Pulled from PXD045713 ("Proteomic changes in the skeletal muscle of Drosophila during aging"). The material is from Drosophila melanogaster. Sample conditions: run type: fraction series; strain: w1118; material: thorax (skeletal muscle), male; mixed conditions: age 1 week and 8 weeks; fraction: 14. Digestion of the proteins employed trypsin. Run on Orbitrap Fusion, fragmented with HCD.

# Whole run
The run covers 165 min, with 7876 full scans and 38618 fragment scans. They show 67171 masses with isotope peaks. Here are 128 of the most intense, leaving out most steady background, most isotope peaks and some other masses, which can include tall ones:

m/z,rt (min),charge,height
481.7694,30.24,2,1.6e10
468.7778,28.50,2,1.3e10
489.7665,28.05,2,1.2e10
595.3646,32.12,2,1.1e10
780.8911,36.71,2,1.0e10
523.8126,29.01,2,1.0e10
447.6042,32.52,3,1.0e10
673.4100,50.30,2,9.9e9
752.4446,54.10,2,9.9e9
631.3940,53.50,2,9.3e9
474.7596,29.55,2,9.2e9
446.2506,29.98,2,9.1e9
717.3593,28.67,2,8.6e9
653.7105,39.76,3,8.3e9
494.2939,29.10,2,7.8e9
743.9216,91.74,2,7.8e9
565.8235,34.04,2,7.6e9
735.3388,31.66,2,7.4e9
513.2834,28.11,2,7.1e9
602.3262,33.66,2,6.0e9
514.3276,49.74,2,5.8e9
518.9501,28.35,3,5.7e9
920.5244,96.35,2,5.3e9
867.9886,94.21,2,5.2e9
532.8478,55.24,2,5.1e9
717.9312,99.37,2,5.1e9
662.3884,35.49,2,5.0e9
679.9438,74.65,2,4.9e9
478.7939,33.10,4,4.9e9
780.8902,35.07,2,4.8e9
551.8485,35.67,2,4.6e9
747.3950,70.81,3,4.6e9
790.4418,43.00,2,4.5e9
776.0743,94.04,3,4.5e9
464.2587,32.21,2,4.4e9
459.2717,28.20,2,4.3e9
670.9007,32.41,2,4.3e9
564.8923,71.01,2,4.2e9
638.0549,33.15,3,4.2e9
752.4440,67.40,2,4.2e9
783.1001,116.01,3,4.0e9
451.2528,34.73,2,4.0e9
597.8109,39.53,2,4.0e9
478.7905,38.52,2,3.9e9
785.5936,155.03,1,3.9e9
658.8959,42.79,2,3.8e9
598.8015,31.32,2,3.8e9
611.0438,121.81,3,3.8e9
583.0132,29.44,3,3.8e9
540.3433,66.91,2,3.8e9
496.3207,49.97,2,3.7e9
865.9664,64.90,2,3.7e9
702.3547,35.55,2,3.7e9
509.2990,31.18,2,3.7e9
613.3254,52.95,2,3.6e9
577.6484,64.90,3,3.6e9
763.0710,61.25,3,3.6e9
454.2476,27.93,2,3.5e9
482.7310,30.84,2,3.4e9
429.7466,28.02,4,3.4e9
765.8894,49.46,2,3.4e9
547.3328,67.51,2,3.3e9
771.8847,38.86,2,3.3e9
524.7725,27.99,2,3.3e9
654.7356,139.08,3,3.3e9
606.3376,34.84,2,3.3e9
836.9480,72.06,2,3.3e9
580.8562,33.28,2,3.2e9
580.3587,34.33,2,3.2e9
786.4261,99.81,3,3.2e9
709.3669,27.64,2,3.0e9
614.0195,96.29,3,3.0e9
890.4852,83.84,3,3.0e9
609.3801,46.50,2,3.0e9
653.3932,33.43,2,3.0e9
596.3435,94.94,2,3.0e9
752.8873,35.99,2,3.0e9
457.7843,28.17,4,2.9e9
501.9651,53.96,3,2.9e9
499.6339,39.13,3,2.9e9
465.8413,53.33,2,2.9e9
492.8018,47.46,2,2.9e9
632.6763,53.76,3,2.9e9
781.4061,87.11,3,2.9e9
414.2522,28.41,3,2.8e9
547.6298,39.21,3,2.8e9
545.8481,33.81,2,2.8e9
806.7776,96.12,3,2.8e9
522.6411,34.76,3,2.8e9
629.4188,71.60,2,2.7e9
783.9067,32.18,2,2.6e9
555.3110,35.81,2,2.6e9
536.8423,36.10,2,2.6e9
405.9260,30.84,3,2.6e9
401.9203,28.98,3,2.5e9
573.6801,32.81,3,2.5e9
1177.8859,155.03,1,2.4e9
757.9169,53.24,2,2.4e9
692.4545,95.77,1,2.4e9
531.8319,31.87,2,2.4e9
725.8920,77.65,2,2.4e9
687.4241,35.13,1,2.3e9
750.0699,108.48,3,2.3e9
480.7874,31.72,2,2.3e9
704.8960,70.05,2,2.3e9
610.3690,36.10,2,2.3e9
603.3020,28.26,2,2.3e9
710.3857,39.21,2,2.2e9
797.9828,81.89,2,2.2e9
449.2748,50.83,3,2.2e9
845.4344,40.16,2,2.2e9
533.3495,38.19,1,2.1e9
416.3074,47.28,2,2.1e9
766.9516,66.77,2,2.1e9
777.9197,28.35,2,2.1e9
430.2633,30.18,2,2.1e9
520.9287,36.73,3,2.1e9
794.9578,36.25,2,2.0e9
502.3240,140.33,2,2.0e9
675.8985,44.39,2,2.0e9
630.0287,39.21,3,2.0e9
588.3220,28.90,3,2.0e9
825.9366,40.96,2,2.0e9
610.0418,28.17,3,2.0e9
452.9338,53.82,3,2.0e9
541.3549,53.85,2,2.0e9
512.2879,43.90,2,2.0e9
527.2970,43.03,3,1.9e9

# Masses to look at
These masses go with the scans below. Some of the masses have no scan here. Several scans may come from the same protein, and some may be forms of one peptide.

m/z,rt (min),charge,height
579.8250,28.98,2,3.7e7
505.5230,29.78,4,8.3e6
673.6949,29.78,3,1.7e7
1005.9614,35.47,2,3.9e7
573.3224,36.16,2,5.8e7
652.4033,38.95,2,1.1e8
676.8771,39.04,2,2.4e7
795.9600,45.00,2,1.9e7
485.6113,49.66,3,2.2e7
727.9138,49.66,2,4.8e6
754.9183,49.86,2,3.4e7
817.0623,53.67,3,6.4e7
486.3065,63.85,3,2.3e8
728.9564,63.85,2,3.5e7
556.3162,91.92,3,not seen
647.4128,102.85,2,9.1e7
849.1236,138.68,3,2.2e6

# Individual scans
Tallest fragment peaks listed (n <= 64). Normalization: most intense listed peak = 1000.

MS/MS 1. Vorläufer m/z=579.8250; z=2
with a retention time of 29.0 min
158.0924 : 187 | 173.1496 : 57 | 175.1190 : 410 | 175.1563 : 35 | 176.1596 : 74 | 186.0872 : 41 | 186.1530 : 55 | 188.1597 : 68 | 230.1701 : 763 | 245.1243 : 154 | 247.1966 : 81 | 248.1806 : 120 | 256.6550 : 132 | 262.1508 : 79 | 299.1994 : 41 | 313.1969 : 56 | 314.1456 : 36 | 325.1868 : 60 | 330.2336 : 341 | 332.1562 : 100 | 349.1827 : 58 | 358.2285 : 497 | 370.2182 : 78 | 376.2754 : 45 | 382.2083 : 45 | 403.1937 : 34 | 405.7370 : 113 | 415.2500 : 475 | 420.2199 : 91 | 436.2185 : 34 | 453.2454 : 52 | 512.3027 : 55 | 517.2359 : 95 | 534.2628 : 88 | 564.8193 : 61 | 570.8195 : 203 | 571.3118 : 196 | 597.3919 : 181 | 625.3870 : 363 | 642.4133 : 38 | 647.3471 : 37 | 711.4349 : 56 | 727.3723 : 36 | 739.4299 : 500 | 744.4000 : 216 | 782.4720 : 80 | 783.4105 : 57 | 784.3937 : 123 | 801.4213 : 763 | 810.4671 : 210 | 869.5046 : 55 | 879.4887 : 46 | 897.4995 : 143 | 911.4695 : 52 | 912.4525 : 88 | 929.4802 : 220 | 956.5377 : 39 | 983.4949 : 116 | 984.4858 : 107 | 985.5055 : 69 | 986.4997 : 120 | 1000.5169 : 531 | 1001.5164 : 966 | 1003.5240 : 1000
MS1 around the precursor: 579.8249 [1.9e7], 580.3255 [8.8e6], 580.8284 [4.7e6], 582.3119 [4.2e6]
Interpretation: [TMT6plex]-QGPLNASSR, probability 99%
Protein: Moesin/ezrin/radixin homolog 1 (Cdep, A8JQT5)
Ions assigned:
175.1190 y1
262.1508 y2
349.1827 y3
420.2199 y4
534.2628 y5
647.3471 y6
744.4000 y7
801.4213 y8
358.2285 b1
415.2500 b2
512.3027 b3
625.3870 b4
739.4299 b5
810.4671 b6
897.4995 b7
158.0924 y1-NH3
245.1243 y2-NH3
332.1562 y3-NH3
403.1937 y4-NH3
517.2359 y5-NH3
727.3723 y7-NH3
783.4105 y8-H2O
784.3937 y8-NH3
879.4887 b7-H2O
330.2336 a1
597.3919 a4
711.4349 a5
782.4720 a6
869.5046 a7
570.8195 p-H2O++
571.3118 p-NH3++
186.0872 int. NA
325.1868 int. PLN
382.2083 int. GPLN
230.1701 tag ion

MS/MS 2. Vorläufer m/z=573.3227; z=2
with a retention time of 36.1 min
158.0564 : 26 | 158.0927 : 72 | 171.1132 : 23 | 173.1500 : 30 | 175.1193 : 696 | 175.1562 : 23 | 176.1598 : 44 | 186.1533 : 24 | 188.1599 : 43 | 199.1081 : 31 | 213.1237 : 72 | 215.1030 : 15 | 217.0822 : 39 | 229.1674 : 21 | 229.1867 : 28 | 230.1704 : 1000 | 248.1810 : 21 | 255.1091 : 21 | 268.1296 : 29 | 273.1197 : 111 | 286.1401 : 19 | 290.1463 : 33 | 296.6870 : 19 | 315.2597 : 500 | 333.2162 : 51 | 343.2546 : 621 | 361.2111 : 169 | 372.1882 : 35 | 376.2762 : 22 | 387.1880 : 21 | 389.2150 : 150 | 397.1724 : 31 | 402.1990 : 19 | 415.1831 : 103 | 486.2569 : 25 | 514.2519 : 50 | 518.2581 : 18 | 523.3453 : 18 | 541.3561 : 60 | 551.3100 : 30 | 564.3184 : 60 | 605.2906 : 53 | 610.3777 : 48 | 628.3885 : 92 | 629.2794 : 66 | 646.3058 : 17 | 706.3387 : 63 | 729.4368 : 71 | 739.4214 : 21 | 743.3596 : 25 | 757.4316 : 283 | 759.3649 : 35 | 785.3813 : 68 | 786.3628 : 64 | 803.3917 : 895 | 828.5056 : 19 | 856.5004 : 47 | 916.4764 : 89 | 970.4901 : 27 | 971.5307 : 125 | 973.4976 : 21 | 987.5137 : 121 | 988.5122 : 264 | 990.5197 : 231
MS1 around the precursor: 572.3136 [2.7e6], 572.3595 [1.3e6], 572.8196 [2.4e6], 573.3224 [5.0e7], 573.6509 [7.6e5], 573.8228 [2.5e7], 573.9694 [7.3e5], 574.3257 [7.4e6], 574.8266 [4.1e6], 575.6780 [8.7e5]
Interpretation: [TMT6plex]-LPTSEVDR, probability 99%
Protein: SD07787p (Mipep, Q8T8Q1)
Ions assigned:
175.1193 y1
290.1463 y2
389.2150 y3
518.2581 y4
605.2906 y5
706.3387 y6
803.3917 y7
402.1990 y7++
343.2546 b1
541.3561 b3
628.3885 b4
757.4316 b5
856.5004 b6
971.5307 b7
158.0927 y1-NH3
273.1197 y2-NH3
372.1882 y3-NH3
785.3813 y7-H2O
786.3628 y7-NH3
523.3453 b3-H2O
610.3777 b4-H2O
739.4214 b5-H2O
315.2597 a1
729.4368 a5
828.5056 a6
564.3184 p-H2O++
171.1132 int. PT-CO
199.1081 int. PT
215.1030 int. VD
217.0822 int. SE
268.1296 int. PTS-H2O
286.1401 int. PTS
415.1831 int. PTSE
514.2519 int. PTSEV
629.2794 int. PTSEVD
230.1704 tag ion

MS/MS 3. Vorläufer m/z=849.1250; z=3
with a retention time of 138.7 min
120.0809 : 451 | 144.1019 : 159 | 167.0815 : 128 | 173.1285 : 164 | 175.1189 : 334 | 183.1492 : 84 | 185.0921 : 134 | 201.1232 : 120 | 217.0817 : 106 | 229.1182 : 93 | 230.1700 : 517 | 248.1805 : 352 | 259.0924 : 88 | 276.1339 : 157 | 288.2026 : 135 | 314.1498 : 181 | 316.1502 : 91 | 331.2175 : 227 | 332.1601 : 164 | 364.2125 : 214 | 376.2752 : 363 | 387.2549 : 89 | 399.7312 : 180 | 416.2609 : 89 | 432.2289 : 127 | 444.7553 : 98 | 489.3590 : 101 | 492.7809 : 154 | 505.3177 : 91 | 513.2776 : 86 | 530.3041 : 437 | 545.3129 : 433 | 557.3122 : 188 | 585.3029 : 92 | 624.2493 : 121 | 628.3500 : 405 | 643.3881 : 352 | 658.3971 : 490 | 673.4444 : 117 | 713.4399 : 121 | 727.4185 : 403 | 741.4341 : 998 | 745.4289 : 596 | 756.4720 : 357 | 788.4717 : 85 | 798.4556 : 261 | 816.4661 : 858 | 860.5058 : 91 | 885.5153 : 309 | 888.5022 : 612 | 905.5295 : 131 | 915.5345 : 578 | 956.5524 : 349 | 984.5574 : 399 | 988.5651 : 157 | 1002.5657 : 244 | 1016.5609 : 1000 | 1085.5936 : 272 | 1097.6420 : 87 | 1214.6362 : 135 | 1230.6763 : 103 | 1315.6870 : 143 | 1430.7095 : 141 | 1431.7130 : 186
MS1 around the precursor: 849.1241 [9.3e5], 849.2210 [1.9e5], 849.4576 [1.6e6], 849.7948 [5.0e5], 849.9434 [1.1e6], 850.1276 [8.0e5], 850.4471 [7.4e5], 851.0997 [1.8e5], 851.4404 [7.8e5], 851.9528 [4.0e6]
Interpretation: [TMT6plex]-DSLLSAVSIDTEEAELLNQLR, probability 99%
Protein: Moesin/ezrin/radixin homolog 1 (Cdep, A8JQT5)
Ions assigned:
175.1189 y1
288.2026 y2
416.2609 y3
530.3041 y4
643.3881 y5
756.4720 y6
885.5153 y7
956.5524 y8
1085.5936 y9
1214.6362 y10
1315.6870 y11
1430.7095 y12
432.2289 b2
545.3129 b3
658.3971 b4
745.4289 b5
816.4661 b6
915.5345 b7
1002.5657 b8
1230.6763 b10
513.2776 y4-NH3
727.4185 b5-H2O
798.4556 b6-H2O
984.5574 b8-H2O
1097.6420 b9-H2O
788.4717 a6
173.1285 int. SL-CO
201.1232 int. SL
217.0817 int. DT
229.1182 int. ID
259.0924 int. EE
316.1502 int. SID
230.1700 tag ion
1431.7130 y12 M+1

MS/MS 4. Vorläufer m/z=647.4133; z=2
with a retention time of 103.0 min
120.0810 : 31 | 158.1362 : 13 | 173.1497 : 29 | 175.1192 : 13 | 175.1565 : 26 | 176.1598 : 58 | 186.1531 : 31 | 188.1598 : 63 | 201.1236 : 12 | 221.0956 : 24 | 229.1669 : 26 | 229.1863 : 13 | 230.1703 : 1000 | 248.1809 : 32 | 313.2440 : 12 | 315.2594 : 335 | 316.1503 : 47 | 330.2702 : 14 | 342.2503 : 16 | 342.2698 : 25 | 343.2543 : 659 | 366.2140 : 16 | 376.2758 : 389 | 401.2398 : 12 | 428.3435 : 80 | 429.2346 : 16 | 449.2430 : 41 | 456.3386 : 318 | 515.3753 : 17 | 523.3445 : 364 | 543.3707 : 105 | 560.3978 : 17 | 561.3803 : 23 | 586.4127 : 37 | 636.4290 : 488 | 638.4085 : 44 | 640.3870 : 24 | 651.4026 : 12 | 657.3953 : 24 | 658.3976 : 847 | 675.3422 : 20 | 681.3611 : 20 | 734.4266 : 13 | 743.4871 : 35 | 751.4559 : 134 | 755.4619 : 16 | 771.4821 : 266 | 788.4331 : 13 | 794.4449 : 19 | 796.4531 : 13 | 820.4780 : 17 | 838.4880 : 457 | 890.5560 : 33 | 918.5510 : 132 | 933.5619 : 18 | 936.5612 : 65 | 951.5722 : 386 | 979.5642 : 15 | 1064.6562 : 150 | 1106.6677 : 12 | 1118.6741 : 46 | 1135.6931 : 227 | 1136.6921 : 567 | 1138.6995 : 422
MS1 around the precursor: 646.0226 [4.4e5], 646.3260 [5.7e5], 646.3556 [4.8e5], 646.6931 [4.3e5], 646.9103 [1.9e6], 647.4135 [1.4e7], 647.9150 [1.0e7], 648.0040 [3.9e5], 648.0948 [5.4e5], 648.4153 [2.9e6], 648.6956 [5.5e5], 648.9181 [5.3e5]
Interpretation: [TMT6plex]-LISDIFK[TMT6plex], probability 99%
Protein: Phenoloxidase-activating factor 2 (Sph35, Q86PE8)
Ions assigned:
376.2758 y1
523.3445 y2
636.4290 y3
751.4559 y4
838.4880 y5
951.5722 y6
343.2543 b1
456.3386 b2
543.3707 b3
658.3976 b4
771.4821 b5
918.5510 b6
734.4266 y4-NH3
820.4780 y5-H2O
933.5619 y6-H2O
640.3870 b4-H2O
315.2594 a1
428.3435 a2
515.3753 a3
743.4871 a5
890.5560 a6
638.4085 p-H2O++
201.1236 int. IS
316.1503 int. ISD
429.2346 int. ISDI
120.0810 F immonium
230.1703 tag ion

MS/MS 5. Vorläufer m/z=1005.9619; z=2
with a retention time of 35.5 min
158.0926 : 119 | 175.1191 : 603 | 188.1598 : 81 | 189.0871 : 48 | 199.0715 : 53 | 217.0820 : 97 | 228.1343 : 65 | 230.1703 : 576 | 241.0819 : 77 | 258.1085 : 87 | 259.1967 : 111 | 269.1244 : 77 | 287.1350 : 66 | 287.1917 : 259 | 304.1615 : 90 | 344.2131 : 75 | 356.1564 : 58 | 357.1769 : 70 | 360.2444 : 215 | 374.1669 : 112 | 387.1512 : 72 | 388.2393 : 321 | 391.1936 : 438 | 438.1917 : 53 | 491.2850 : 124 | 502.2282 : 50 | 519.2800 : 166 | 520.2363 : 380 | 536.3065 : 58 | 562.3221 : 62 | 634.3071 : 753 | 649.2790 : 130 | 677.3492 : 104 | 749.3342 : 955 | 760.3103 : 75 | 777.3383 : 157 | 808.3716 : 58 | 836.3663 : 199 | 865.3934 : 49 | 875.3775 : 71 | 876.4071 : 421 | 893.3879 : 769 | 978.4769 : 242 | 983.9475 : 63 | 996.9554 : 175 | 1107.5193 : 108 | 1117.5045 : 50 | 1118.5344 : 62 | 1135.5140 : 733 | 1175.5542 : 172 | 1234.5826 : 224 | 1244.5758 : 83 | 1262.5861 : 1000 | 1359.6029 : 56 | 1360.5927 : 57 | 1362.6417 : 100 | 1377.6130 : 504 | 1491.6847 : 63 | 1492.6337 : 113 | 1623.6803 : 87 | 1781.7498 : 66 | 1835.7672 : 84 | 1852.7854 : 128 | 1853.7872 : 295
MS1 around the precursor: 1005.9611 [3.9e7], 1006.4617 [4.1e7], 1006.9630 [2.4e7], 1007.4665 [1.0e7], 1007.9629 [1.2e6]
Interpretation: [TMT6plex]-GTMDDSGIEVQEESER, probability 99%
Protein: Uncharacterized protein, isoform C (Pripl4, Q9VYM7)
Ions assigned:
175.1191 y1
304.1615 y2
391.1936 y3
520.2363 y4
649.2790 y5
777.3383 y6
876.4071 y7
1118.5344 y9
1175.5542 y10
1262.5861 y11
1377.6130 y12
1492.6337 y13
1623.6803 y14
287.1917 b1
388.2393 b2
519.2800 b3
634.3071 b4
749.3342 b5
836.3663 b6
893.3879 b7
1135.5140 b9
1234.5826 b10
1362.6417 b11
1491.6847 b12
158.0926 y1-NH3
287.1350 y2-NH3
374.1669 y3-NH3
502.2282 y4-H2O
760.3103 y6-NH3
1244.5758 y11-H2O
1359.6029 y12-H2O
1360.5927 y12-NH3
875.3775 b7-H2O
1117.5045 b9-H2O
259.1967 a1
360.2444 a2
491.2850 a3
808.3716 a6
865.3934 a7
1107.5193 a9
996.9554 p-H2O++
189.0871 int. ES-CO
199.0715 int. ES-H2O
217.0820 int. ES
228.1343 int. VQ
258.1085 int. QE
357.1769 int. EVQ
387.1512 int. QEE
230.1703 tag ion

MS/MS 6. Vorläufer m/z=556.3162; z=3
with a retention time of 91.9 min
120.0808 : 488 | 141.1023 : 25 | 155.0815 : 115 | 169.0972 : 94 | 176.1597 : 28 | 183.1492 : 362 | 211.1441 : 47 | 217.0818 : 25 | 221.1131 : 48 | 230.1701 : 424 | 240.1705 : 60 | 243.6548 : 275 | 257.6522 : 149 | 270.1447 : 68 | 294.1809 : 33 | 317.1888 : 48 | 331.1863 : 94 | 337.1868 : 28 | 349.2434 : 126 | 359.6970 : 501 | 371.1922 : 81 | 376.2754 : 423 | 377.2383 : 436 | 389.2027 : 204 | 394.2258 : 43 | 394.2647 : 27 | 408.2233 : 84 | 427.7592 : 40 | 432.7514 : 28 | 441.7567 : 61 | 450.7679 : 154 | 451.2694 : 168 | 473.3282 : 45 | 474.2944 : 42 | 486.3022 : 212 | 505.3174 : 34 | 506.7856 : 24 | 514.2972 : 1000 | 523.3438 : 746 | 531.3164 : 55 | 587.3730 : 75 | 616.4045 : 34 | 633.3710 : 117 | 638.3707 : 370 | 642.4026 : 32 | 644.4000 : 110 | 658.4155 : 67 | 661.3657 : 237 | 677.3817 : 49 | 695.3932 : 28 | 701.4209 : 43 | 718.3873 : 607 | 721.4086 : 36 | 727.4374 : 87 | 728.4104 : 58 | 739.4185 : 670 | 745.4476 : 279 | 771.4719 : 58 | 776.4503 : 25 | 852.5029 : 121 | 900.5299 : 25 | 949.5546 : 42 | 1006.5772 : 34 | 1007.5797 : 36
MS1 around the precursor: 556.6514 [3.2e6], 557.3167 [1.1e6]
Interpretation: [TMT6plex]-FHFGPITDFK[TMT6plex], probability 99%
Protein: LD23187p (Dmel\CG6686, Q95TU2)
Ions assigned:
376.2754 y1
523.3438 y2
638.3707 y3
739.4185 y4
852.5029 y5
949.5546 y6
1006.5772 y7
377.2383 b1
514.2972 b2
257.6522 b2++
661.3657 b3
331.1863 b3++
718.3873 b4
359.6970 b4++
408.2233 b5++
721.4086 y4-H2O
349.2434 a1
486.3022 a2
633.3710 a3
155.0815 int. GP
183.1492 int. PI-CO
211.1441 int. PI
217.0818 int. TD
120.0808 F immonium
230.1701 tag ion
1007.5797 y7 M+1

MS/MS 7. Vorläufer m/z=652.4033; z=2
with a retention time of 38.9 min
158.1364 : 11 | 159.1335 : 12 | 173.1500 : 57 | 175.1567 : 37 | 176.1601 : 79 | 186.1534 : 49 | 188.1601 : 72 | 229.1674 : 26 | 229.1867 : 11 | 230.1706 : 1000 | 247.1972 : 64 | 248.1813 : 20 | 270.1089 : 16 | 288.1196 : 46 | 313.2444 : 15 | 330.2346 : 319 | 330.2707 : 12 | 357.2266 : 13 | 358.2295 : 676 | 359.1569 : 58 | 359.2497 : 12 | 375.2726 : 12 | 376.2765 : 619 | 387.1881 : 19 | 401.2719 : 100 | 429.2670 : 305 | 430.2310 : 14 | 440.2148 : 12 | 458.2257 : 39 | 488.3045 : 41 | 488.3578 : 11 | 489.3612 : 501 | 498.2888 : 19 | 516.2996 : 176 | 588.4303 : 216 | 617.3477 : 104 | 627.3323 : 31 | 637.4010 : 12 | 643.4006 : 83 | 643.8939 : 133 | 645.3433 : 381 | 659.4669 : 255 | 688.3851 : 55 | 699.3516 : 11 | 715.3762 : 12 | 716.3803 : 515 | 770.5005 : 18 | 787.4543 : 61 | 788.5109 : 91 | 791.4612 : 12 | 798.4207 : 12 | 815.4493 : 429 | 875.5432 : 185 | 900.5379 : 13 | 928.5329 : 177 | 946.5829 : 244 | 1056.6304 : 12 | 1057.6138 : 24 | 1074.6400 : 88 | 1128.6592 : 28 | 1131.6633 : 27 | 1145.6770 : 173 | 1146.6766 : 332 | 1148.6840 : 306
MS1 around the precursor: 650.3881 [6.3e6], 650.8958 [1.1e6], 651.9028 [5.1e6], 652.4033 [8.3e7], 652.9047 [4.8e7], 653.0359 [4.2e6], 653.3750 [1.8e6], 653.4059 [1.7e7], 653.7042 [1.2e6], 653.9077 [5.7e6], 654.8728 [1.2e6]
Interpretation: [TMT6plex]-QASEAVLK[TMT6plex], probability 99%
Protein: Phospholipase A2 activating protein homolog (Plap, Q9GUB1)
Ions assigned:
376.2765 y1
489.3612 y2
588.4303 y3
659.4669 y4
330.2346 y4++
788.5109 y5
875.5432 y6
946.5829 y7
358.2295 b1
429.2670 b2
516.2996 b3
645.3433 b4
716.3803 b5
815.4493 b6
928.5329 b7
359.2497 y1-NH3
770.5005 y5-H2O
498.2888 b3-H2O
627.3323 b4-H2O
699.3516 b5-NH3
798.4207 b6-NH3
401.2719 a2
488.3045 a3
617.3477 a4
688.3851 a5
787.4543 a6
900.5379 a7
643.4006 p-H2O++
643.8939 p-NH3++
270.1089 int. ASE-H2O
288.1196 int. ASE
359.1569 int. ASEA
387.1881 int. SEAV
230.1706 tag ion

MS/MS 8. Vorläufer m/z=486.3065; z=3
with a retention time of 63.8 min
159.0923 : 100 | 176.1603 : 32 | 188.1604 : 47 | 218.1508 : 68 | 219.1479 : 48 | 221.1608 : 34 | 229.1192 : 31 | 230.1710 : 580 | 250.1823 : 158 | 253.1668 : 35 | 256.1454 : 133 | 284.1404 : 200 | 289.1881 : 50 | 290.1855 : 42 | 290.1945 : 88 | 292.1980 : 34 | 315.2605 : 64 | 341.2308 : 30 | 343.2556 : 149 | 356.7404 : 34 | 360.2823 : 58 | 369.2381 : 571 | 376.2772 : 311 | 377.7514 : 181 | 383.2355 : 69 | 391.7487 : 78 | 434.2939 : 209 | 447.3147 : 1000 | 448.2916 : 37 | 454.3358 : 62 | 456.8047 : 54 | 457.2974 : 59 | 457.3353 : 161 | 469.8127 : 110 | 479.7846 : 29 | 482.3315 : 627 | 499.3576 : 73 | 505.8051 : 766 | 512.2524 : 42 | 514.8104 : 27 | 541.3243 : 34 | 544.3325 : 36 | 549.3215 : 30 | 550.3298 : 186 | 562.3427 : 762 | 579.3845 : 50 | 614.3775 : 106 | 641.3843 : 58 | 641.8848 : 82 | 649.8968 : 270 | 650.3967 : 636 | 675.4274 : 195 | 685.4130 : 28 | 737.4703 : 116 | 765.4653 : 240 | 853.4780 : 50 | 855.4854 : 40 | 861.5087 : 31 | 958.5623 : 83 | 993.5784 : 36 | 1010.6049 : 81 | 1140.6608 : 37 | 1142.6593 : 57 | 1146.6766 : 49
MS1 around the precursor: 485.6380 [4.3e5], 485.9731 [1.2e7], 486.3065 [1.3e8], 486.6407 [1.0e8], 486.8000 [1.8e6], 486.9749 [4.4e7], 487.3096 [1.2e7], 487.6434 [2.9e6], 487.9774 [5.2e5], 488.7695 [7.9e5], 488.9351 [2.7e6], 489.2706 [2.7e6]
Interpretation: [TMT6plex]-LRPWIDAK[TMT6plex], probability 99%
Protein: Phenoloxidase-activating factor 2 (Sph35, Q86PE8)
Ions assigned:
376.2772 y1
447.3147 y2
562.3427 y3
675.4274 y4
861.5087 y5
958.5623 y6
479.7846 y6++
343.2556 b1
499.3576 b2
250.1823 b2++
391.7487 b4++
448.2916 b5++
1010.6049 b6
505.8051 b6++
541.3243 b7++
544.3325 y3-H2O
549.3215 y7-NH3++
482.3315 b2-NH3
579.3845 b3-NH3
290.1945 b3-NH3++
765.4653 b4-NH3
383.2355 b4-NH3++
993.5784 b6-NH3
315.2605 a1
229.1192 int. ID
256.1454 int. PW-CO
284.1404 int. PW
512.2524 int. PWID
159.0923 W immonium
230.1710 tag ion

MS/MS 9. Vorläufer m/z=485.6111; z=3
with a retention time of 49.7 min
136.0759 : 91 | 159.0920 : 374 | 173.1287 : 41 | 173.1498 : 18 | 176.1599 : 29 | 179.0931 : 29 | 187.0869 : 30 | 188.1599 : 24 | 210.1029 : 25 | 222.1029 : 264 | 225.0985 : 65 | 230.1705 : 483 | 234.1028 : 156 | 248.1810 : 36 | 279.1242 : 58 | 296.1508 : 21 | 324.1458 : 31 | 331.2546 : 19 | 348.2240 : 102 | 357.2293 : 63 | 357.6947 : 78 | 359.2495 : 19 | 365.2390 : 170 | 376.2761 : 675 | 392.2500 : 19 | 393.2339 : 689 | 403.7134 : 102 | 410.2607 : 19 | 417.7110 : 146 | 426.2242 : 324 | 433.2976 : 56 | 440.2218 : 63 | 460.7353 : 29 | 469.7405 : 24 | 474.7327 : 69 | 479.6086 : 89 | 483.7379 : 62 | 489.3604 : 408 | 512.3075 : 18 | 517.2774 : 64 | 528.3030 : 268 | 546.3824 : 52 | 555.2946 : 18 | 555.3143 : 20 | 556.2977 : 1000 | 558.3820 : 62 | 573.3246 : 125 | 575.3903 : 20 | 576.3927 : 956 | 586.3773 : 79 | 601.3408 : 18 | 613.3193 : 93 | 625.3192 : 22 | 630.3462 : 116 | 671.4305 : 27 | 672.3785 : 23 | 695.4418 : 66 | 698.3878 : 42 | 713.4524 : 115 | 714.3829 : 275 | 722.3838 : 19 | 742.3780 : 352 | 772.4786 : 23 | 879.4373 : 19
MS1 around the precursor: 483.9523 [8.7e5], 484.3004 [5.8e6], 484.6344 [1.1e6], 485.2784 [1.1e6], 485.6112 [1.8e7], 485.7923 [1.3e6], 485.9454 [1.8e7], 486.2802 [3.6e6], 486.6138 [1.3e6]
Interpretation: [TMT6plex]-YYWHSIK[TMT6plex], probability 99%
Protein: LD43819p (Dmel\CG1416, Q9V9Q4)
Ions assigned:
376.2761 y1
489.3604 y2
576.3927 y3
713.4524 y4
357.2293 y4++
393.2339 b1
556.2977 b2
742.3780 b3
879.4373 b4
440.2218 b4++
483.7379 b5++
359.2495 y1-NH3
558.3820 y3-H2O
695.4418 y4-H2O
348.2240 y4-H2O++
474.7327 b5-H2O++
365.2390 a1
528.3030 a2
714.3829 a3
479.6086 p-H2O+++
225.0985 int. HS
296.1508 int. WH-CO
324.1458 int. WH
136.0759 Y immonium
159.0920 W immonium
230.1705 tag ion

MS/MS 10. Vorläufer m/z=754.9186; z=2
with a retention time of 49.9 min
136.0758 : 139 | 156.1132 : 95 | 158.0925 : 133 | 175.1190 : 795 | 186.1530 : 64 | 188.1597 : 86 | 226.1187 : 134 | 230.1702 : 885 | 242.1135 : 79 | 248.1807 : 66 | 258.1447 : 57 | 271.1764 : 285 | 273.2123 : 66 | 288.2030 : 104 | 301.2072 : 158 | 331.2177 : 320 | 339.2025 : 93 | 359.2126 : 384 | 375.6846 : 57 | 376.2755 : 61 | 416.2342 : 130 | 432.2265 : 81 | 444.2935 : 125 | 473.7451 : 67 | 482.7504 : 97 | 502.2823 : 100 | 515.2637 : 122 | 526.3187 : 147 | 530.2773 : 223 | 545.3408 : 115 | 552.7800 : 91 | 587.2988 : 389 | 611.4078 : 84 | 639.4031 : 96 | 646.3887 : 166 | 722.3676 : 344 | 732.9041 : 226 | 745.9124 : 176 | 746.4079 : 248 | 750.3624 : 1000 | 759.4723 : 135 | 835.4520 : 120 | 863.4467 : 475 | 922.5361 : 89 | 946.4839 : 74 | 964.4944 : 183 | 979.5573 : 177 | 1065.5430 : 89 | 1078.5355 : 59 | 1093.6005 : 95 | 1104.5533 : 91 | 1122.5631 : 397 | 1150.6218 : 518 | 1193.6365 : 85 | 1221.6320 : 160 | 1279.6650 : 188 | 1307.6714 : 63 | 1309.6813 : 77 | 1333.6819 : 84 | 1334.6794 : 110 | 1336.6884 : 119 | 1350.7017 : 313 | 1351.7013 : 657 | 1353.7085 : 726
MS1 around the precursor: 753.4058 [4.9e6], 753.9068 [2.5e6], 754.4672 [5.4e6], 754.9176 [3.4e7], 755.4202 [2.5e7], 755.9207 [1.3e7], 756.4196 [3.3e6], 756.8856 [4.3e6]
Interpretation: [TMT6plex]-EGNGYITTGVLR, probability 99%
Protein: Troponin C, isoform 1 (TpnC41C, P47947)
Ions assigned:
175.1190 y1
288.2030 y2
444.2935 y4
545.3408 y5
646.3887 y6
759.4723 y7
922.5361 y8
979.5573 y9
1093.6005 y10
1150.6218 y11
359.2126 b1
416.2342 b2
530.2773 b3
587.2988 b4
750.3624 b5
863.4467 b6
964.4944 b7
1065.5430 b8
1122.5631 b9
1221.6320 b10
158.0925 y1-NH3
271.1764 y2-NH3
946.4839 b7-H2O
1104.5533 b9-H2O
331.2177 a1
502.2823 a3
722.3676 a5
835.4520 a6
1193.6365 a10
745.9124 p-H2O++
746.4079 p-NH3++
258.1447 int. TGV
136.0758 Y immonium
230.1702 tag ion

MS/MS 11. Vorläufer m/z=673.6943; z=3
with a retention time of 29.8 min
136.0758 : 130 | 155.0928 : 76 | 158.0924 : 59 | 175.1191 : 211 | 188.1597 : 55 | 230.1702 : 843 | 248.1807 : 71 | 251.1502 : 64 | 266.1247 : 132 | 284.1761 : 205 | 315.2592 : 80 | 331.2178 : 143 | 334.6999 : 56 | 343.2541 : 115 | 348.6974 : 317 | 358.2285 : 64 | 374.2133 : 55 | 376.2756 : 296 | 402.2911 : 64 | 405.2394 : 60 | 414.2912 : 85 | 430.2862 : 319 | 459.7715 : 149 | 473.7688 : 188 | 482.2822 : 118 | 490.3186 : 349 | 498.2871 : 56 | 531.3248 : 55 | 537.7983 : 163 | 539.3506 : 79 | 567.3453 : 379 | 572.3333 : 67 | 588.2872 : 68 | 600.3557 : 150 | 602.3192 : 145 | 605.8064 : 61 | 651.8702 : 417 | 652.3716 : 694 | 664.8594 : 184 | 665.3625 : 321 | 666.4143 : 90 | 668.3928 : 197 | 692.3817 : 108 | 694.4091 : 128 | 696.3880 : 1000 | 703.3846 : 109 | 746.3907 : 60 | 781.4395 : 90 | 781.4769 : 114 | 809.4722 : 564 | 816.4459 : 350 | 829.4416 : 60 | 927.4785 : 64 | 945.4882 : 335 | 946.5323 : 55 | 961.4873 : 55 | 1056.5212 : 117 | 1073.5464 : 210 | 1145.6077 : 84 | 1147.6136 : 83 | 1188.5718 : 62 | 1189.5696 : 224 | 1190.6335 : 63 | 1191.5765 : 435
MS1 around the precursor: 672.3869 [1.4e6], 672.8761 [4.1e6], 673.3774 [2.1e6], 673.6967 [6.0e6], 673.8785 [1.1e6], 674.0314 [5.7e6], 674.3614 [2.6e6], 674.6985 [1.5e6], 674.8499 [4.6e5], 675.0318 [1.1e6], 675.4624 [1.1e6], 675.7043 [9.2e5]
Interpretation: [TMT6plex]-TVHEIHQEYYNK[TMT6plex], probability 99%
Protein: Probable cytochrome P450 6a18 (Cyp6a18, Q9VB31)
Ions assigned:
376.2756 y1
490.3186 y2
816.4459 y4
945.4882 y5
1073.5464 y6
605.8064 y7++
331.2178 b1
430.2862 b2
567.3453 b3
284.1761 b3++
696.3880 b4
348.6974 b4++
809.4722 b5
405.2394 b5++
946.5323 b6
473.7688 b6++
537.7983 b7++
602.3192 b8++
927.4785 y5-H2O
1056.5212 y6-NH3
402.2911 a2
539.3506 a3
668.3928 a4
781.4769 a5
251.1502 int. IH
266.1247 int. HQ
136.0758 Y immonium
230.1702 tag ion

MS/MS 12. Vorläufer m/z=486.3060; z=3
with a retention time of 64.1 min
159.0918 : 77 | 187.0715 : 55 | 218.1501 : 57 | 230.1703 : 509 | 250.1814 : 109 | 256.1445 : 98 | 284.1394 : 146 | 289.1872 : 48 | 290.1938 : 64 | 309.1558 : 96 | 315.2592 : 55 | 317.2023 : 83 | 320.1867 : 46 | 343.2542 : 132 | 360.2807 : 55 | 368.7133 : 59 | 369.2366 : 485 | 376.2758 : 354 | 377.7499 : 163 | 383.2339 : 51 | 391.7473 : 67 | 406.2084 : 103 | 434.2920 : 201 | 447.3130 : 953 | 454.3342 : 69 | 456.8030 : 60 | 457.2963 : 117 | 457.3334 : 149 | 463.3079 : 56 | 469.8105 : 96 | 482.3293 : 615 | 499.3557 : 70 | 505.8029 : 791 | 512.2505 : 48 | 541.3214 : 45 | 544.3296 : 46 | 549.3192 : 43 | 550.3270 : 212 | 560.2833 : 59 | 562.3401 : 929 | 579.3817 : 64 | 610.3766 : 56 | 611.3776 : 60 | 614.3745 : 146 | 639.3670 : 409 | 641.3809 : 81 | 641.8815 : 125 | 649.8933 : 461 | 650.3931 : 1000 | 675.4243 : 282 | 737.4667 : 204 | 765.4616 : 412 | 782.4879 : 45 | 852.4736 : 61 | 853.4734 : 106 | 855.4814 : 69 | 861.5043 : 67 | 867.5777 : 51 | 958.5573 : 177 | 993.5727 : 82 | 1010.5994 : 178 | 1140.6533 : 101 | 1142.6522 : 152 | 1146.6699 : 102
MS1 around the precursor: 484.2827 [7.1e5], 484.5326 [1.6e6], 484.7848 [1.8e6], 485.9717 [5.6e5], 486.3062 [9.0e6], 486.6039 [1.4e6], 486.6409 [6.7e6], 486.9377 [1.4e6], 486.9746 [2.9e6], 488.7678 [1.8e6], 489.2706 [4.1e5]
Same precursor as scan 8 and at about the same time. Recurring here: that scan's b6++, b7++, y1, y2, y3, y4, y5 and y6.
Interpretation: [TMT6plex]-LRPWIDAK[TMT6plex], probability 99%
Protein: Phenoloxidase-activating factor 2 (Sph35, Q86PE8)
Ions assigned:
376.2758 y1
447.3130 y2
562.3401 y3
675.4243 y4
861.5043 y5
958.5573 y6
343.2542 b1
499.3557 b2
250.1814 b2++
782.4879 b4
391.7473 b4++
1010.5994 b6
505.8029 b6++
541.3214 b7++
544.3296 y3-H2O
549.3192 y7-NH3++
482.3293 b2-NH3
579.3817 b3-NH3
290.1938 b3-NH3++
765.4616 b4-NH3
383.2339 b4-NH3++
993.5727 b6-NH3
315.2592 a1
187.0715 int. DA
256.1445 int. PW-CO
284.1394 int. PW
512.2505 int. PWID
159.0918 W immonium
230.1703 tag ion

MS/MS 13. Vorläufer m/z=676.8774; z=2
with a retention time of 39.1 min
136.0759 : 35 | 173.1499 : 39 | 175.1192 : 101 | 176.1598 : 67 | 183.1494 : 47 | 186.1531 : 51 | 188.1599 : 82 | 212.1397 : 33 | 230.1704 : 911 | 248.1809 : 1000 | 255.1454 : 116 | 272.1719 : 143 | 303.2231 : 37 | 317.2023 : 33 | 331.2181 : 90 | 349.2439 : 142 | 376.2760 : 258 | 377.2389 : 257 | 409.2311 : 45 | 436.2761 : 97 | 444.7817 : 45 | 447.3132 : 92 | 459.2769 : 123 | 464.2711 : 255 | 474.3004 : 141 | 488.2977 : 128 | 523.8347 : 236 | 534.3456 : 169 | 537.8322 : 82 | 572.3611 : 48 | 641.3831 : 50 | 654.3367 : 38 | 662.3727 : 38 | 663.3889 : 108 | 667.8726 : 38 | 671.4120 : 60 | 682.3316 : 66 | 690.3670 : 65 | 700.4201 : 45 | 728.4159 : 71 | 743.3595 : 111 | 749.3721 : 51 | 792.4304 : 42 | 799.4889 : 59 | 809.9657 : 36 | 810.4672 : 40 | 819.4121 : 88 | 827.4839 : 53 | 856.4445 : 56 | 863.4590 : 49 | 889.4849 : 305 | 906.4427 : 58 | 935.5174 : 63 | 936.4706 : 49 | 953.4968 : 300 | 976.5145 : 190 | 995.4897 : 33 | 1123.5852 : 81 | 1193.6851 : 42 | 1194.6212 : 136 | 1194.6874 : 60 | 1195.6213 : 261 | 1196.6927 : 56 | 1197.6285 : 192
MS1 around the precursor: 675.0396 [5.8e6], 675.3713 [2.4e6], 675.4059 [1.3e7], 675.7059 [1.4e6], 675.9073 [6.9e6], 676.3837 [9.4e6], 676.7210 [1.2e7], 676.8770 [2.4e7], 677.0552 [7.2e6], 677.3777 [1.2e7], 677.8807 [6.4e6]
Interpretation: [TMT6plex]-FSPEESAK[TMT6plex], probability 99%
Protein: Probable cytochrome P450 6a18 (Cyp6a18, Q9VB31)
Ions assigned:
376.2760 y1
447.3132 y2
534.3456 y3
663.3889 y4
792.4304 y5
889.4849 y6
976.5145 y7
377.2389 b1
464.2711 b2
690.3670 b4
819.4121 b5
906.4427 b6
349.2439 a1
436.2761 a2
662.3727 a4
667.8726 p-H2O++
230.1704 tag ion

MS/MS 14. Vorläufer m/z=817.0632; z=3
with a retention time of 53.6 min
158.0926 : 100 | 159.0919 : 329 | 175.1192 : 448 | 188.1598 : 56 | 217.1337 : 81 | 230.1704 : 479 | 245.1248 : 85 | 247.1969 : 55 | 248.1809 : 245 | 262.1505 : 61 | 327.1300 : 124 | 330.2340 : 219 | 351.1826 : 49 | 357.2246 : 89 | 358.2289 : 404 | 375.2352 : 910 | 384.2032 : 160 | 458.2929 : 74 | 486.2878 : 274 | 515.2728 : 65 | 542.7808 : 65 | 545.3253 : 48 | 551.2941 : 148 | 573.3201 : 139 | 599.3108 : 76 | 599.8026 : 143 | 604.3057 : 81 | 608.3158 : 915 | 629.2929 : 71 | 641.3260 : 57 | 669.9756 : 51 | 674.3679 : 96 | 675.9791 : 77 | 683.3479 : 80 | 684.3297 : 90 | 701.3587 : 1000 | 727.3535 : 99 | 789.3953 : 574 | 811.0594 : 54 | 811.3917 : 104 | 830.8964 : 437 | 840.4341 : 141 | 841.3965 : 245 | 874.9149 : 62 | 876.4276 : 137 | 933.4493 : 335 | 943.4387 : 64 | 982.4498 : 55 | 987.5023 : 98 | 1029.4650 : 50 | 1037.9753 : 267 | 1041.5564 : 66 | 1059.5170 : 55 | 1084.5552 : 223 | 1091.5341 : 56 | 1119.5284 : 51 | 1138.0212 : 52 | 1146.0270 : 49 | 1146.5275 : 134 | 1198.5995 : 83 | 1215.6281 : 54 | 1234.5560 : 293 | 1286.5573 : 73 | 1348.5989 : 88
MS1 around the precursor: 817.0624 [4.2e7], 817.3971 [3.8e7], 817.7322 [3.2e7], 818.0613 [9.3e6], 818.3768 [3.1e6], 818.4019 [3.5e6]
Interpretation: [TMT6plex]-QQSTDSGWDNPFRPGGDLSR, probability 99%
Protein: Uncharacterized protein, isoform C (Pripl4, Q9VYM7)
Ions assigned:
175.1192 y1
262.1505 y2
375.2352 y3
604.3057 y6
701.3587 y7
351.1826 y7++
551.2941 y10++
1215.6281 y11
608.3158 y11++
830.8964 y15++
982.4498 y18++
358.2289 b1
486.2878 b2
573.3201 b3
674.3679 b4
789.3953 b5
876.4276 b6
933.4493 b7
1119.5284 b8
1234.5560 b9
1348.5989 b10
874.9149 b13++
1037.9753 b17++
158.0926 y1-NH3
245.1248 y2-NH3
357.2246 y3-H2O
683.3479 y7-H2O
684.3297 y7-NH3
840.4341 y8-NH3
987.5023 y9-NH3
1084.5552 y10-NH3
542.7808 y10-NH3++
1198.5995 y11-NH3
599.3108 y11-H2O++
599.8026 y11-NH3++
943.4387 b15-NH3++
1029.4650 b17-NH3++
330.2340 a1
458.2929 a2
545.3253 a3
1091.5341 a8
811.0594 p-H2O+++
811.3917 p-NH3+++
327.1300 int. DNP
515.2728 int. NPFR
159.0919 W immonium
230.1704 tag ion

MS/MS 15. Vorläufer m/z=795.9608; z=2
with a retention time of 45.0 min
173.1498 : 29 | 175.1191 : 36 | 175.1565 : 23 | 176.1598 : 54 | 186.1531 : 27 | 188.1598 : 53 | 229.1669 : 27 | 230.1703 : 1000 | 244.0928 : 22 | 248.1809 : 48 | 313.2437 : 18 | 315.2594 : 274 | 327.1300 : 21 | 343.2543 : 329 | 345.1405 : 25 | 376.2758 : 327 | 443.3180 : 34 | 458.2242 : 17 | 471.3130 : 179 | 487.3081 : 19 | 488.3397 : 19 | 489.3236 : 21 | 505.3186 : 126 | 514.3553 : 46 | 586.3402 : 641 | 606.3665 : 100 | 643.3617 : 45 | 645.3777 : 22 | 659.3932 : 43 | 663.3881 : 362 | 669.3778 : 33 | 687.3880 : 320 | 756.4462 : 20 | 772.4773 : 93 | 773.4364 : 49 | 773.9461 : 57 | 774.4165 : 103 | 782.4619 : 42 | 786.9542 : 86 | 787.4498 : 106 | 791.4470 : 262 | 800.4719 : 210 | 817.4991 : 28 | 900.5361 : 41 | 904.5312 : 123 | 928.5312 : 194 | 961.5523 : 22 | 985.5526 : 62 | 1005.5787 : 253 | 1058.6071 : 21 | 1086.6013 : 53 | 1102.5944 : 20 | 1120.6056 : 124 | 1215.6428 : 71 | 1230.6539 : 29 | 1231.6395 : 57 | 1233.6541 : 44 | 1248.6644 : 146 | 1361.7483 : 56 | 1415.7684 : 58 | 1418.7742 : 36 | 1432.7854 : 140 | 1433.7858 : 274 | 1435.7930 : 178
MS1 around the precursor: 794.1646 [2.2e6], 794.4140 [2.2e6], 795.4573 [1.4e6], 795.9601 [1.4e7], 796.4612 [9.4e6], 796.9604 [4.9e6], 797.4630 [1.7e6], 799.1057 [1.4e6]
Interpretation: [TMT6plex]-IQDTIQGTEK[TMT6plex], probability 99%
Protein: Rho GTPase-activating protein 92B (RhoGAP92B, Q9VDS5)
Ions assigned:
376.2758 y1
505.3186 y2
606.3665 y3
663.3881 y4
791.4470 y5
904.5312 y6
1005.5787 y7
1120.6056 y8
1248.6644 y9
343.2543 b1
471.3130 b2
586.3402 b3
687.3880 b4
800.4719 b5
928.5312 b6
985.5526 b7
1086.6013 b8
1215.6428 b9
487.3081 y2-H2O
645.3777 y4-H2O
773.4364 y5-H2O
774.4165 y5-NH3
1102.5944 y8-H2O
1230.6539 y9-H2O
1231.6395 y9-NH3
669.3778 b4-H2O
782.4619 b5-H2O
315.2594 a1
443.3180 a2
659.3932 a4
772.4773 a5
900.5361 a6
1058.6071 a8
786.9542 p-H2O++
787.4498 p-NH3++
244.0928 int. QD
327.1300 int. QDT-H2O
345.1405 int. QDT
458.2242 int. QDTI
230.1703 tag ion

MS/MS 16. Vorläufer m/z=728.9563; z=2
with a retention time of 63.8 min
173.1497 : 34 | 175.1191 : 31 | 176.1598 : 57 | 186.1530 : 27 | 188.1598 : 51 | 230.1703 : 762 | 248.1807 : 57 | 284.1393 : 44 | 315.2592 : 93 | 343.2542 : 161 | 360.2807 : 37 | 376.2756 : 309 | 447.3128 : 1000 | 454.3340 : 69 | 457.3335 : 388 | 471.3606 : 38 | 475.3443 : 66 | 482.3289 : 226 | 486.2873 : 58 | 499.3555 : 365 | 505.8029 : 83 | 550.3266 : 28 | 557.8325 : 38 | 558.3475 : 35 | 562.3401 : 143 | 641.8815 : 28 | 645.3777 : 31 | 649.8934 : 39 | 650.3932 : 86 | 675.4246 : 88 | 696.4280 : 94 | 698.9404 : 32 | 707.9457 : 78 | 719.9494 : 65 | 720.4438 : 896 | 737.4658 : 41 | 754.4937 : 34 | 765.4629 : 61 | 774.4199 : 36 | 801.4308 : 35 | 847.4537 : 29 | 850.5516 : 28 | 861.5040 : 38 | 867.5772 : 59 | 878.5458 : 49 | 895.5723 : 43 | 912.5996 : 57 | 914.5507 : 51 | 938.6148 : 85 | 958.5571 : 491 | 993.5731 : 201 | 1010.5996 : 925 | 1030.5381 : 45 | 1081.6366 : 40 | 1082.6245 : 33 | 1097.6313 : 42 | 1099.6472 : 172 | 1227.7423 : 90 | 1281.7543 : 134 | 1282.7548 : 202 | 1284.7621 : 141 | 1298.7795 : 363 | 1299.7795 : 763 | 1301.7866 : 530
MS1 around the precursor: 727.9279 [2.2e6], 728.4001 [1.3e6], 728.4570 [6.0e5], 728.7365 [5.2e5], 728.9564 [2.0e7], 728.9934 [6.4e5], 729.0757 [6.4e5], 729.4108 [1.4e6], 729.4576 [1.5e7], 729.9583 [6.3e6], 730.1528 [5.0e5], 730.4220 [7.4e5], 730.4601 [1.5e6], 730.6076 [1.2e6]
The same neutral mass as scan 8, in a different charge state and at about the same time. Shared peaks include scan 8's b6, b6++, y1, y2, y3, y4, y5 and y6.
Interpretation: [TMT6plex]-LRPWIDAK[TMT6plex], probability 99%
Protein: Phenoloxidase-activating factor 2 (Sph35, Q86PE8)
Ions assigned:
376.2756 y1
447.3128 y2
562.3401 y3
675.4246 y4
861.5040 y5
958.5571 y6
557.8325 y7++
343.2542 b1
499.3555 b2
895.5723 b5
1010.5996 b6
505.8029 b6++
1081.6366 b7
1097.6313 y7-NH3
482.3289 b2-NH3
765.4629 b4-NH3
878.5458 b5-NH3
993.5731 b6-NH3
315.2592 a1
471.3606 a2
867.5772 a5
719.9494 p-H2O++
720.4438 p-NH3++
284.1393 int. PW
230.1703 tag ion

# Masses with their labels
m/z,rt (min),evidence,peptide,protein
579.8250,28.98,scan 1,[TMT6plex]-QGPLNASSR,Cdep
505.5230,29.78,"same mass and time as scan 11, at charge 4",[TMT6plex]-TVHEIHQEYYNK[TMT6plex],Cyp6a18
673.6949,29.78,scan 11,[TMT6plex]-TVHEIHQEYYNK[TMT6plex],Cyp6a18
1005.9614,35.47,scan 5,[TMT6plex]-GTMDDSGIEVQEESER,Pripl4
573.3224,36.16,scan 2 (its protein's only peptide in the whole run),[TMT6plex]-LPTSEVDR,Mipep (rests on one peptide)
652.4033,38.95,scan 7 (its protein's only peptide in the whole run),[TMT6plex]-QASEAVLK[TMT6plex],Plap (rests on one peptide)
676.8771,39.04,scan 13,[TMT6plex]-FSPEESAK[TMT6plex],Cyp6a18
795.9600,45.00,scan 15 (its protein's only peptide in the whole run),[TMT6plex]-IQDTIQGTEK[TMT6plex],RhoGAP92B (rests on one peptide)
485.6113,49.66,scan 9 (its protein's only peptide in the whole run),[TMT6plex]-YYWHSIK[TMT6plex],LD43819p (Q9V9Q4) (rests on one peptide)
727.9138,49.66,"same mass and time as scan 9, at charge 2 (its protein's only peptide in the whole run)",[TMT6plex]-YYWHSIK[TMT6plex],LD43819p (Q9V9Q4) (rests on one peptide)
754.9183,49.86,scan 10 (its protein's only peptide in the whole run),[TMT6plex]-EGNGYITTGVLR,TpnC41C (rests on one peptide)
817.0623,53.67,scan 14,[TMT6plex]-QQSTDSGWDNPFRPGGDLSR,Pripl4
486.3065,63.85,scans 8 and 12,[TMT6plex]-LRPWIDAK[TMT6plex],Sph35
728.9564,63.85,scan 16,[TMT6plex]-LRPWIDAK[TMT6plex],Sph35
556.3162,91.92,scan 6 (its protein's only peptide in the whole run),[TMT6plex]-FHFGPITDFK[TMT6plex],LD23187p (Q95TU2) (rests on one peptide)
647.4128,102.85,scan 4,[TMT6plex]-LISDIFK[TMT6plex],Sph35
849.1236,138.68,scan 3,[TMT6plex]-DSLLSAVSIDTEEAELLNQLR,Cdep

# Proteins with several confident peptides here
- Scans 1 and 3: 2 peptides of Moesin/ezrin/radixin homolog 1 (Cdep, A8JQT5). These scans cover residues 404-412 and 2128-2148 of its 4273 residues.
- Scans 4, 8, 12 and 16: 2 peptides of Phenoloxidase-activating factor 2 (Sph35, Q86PE8). These scans cover residues 26-32 and 386-393 of its 406 residues.
- Scans 5 and 14: 2 peptides of Uncharacterized protein, isoform C (Pripl4, Q9VYM7). These scans cover residues 242-257 and 319-338 of its 465 residues.
- Scans 11 and 13: 2 peptides of Probable cytochrome P450 6a18 (Cyp6a18, Q9VB31). These scans cover residues 54-65 and 428-435 of its 507 residues.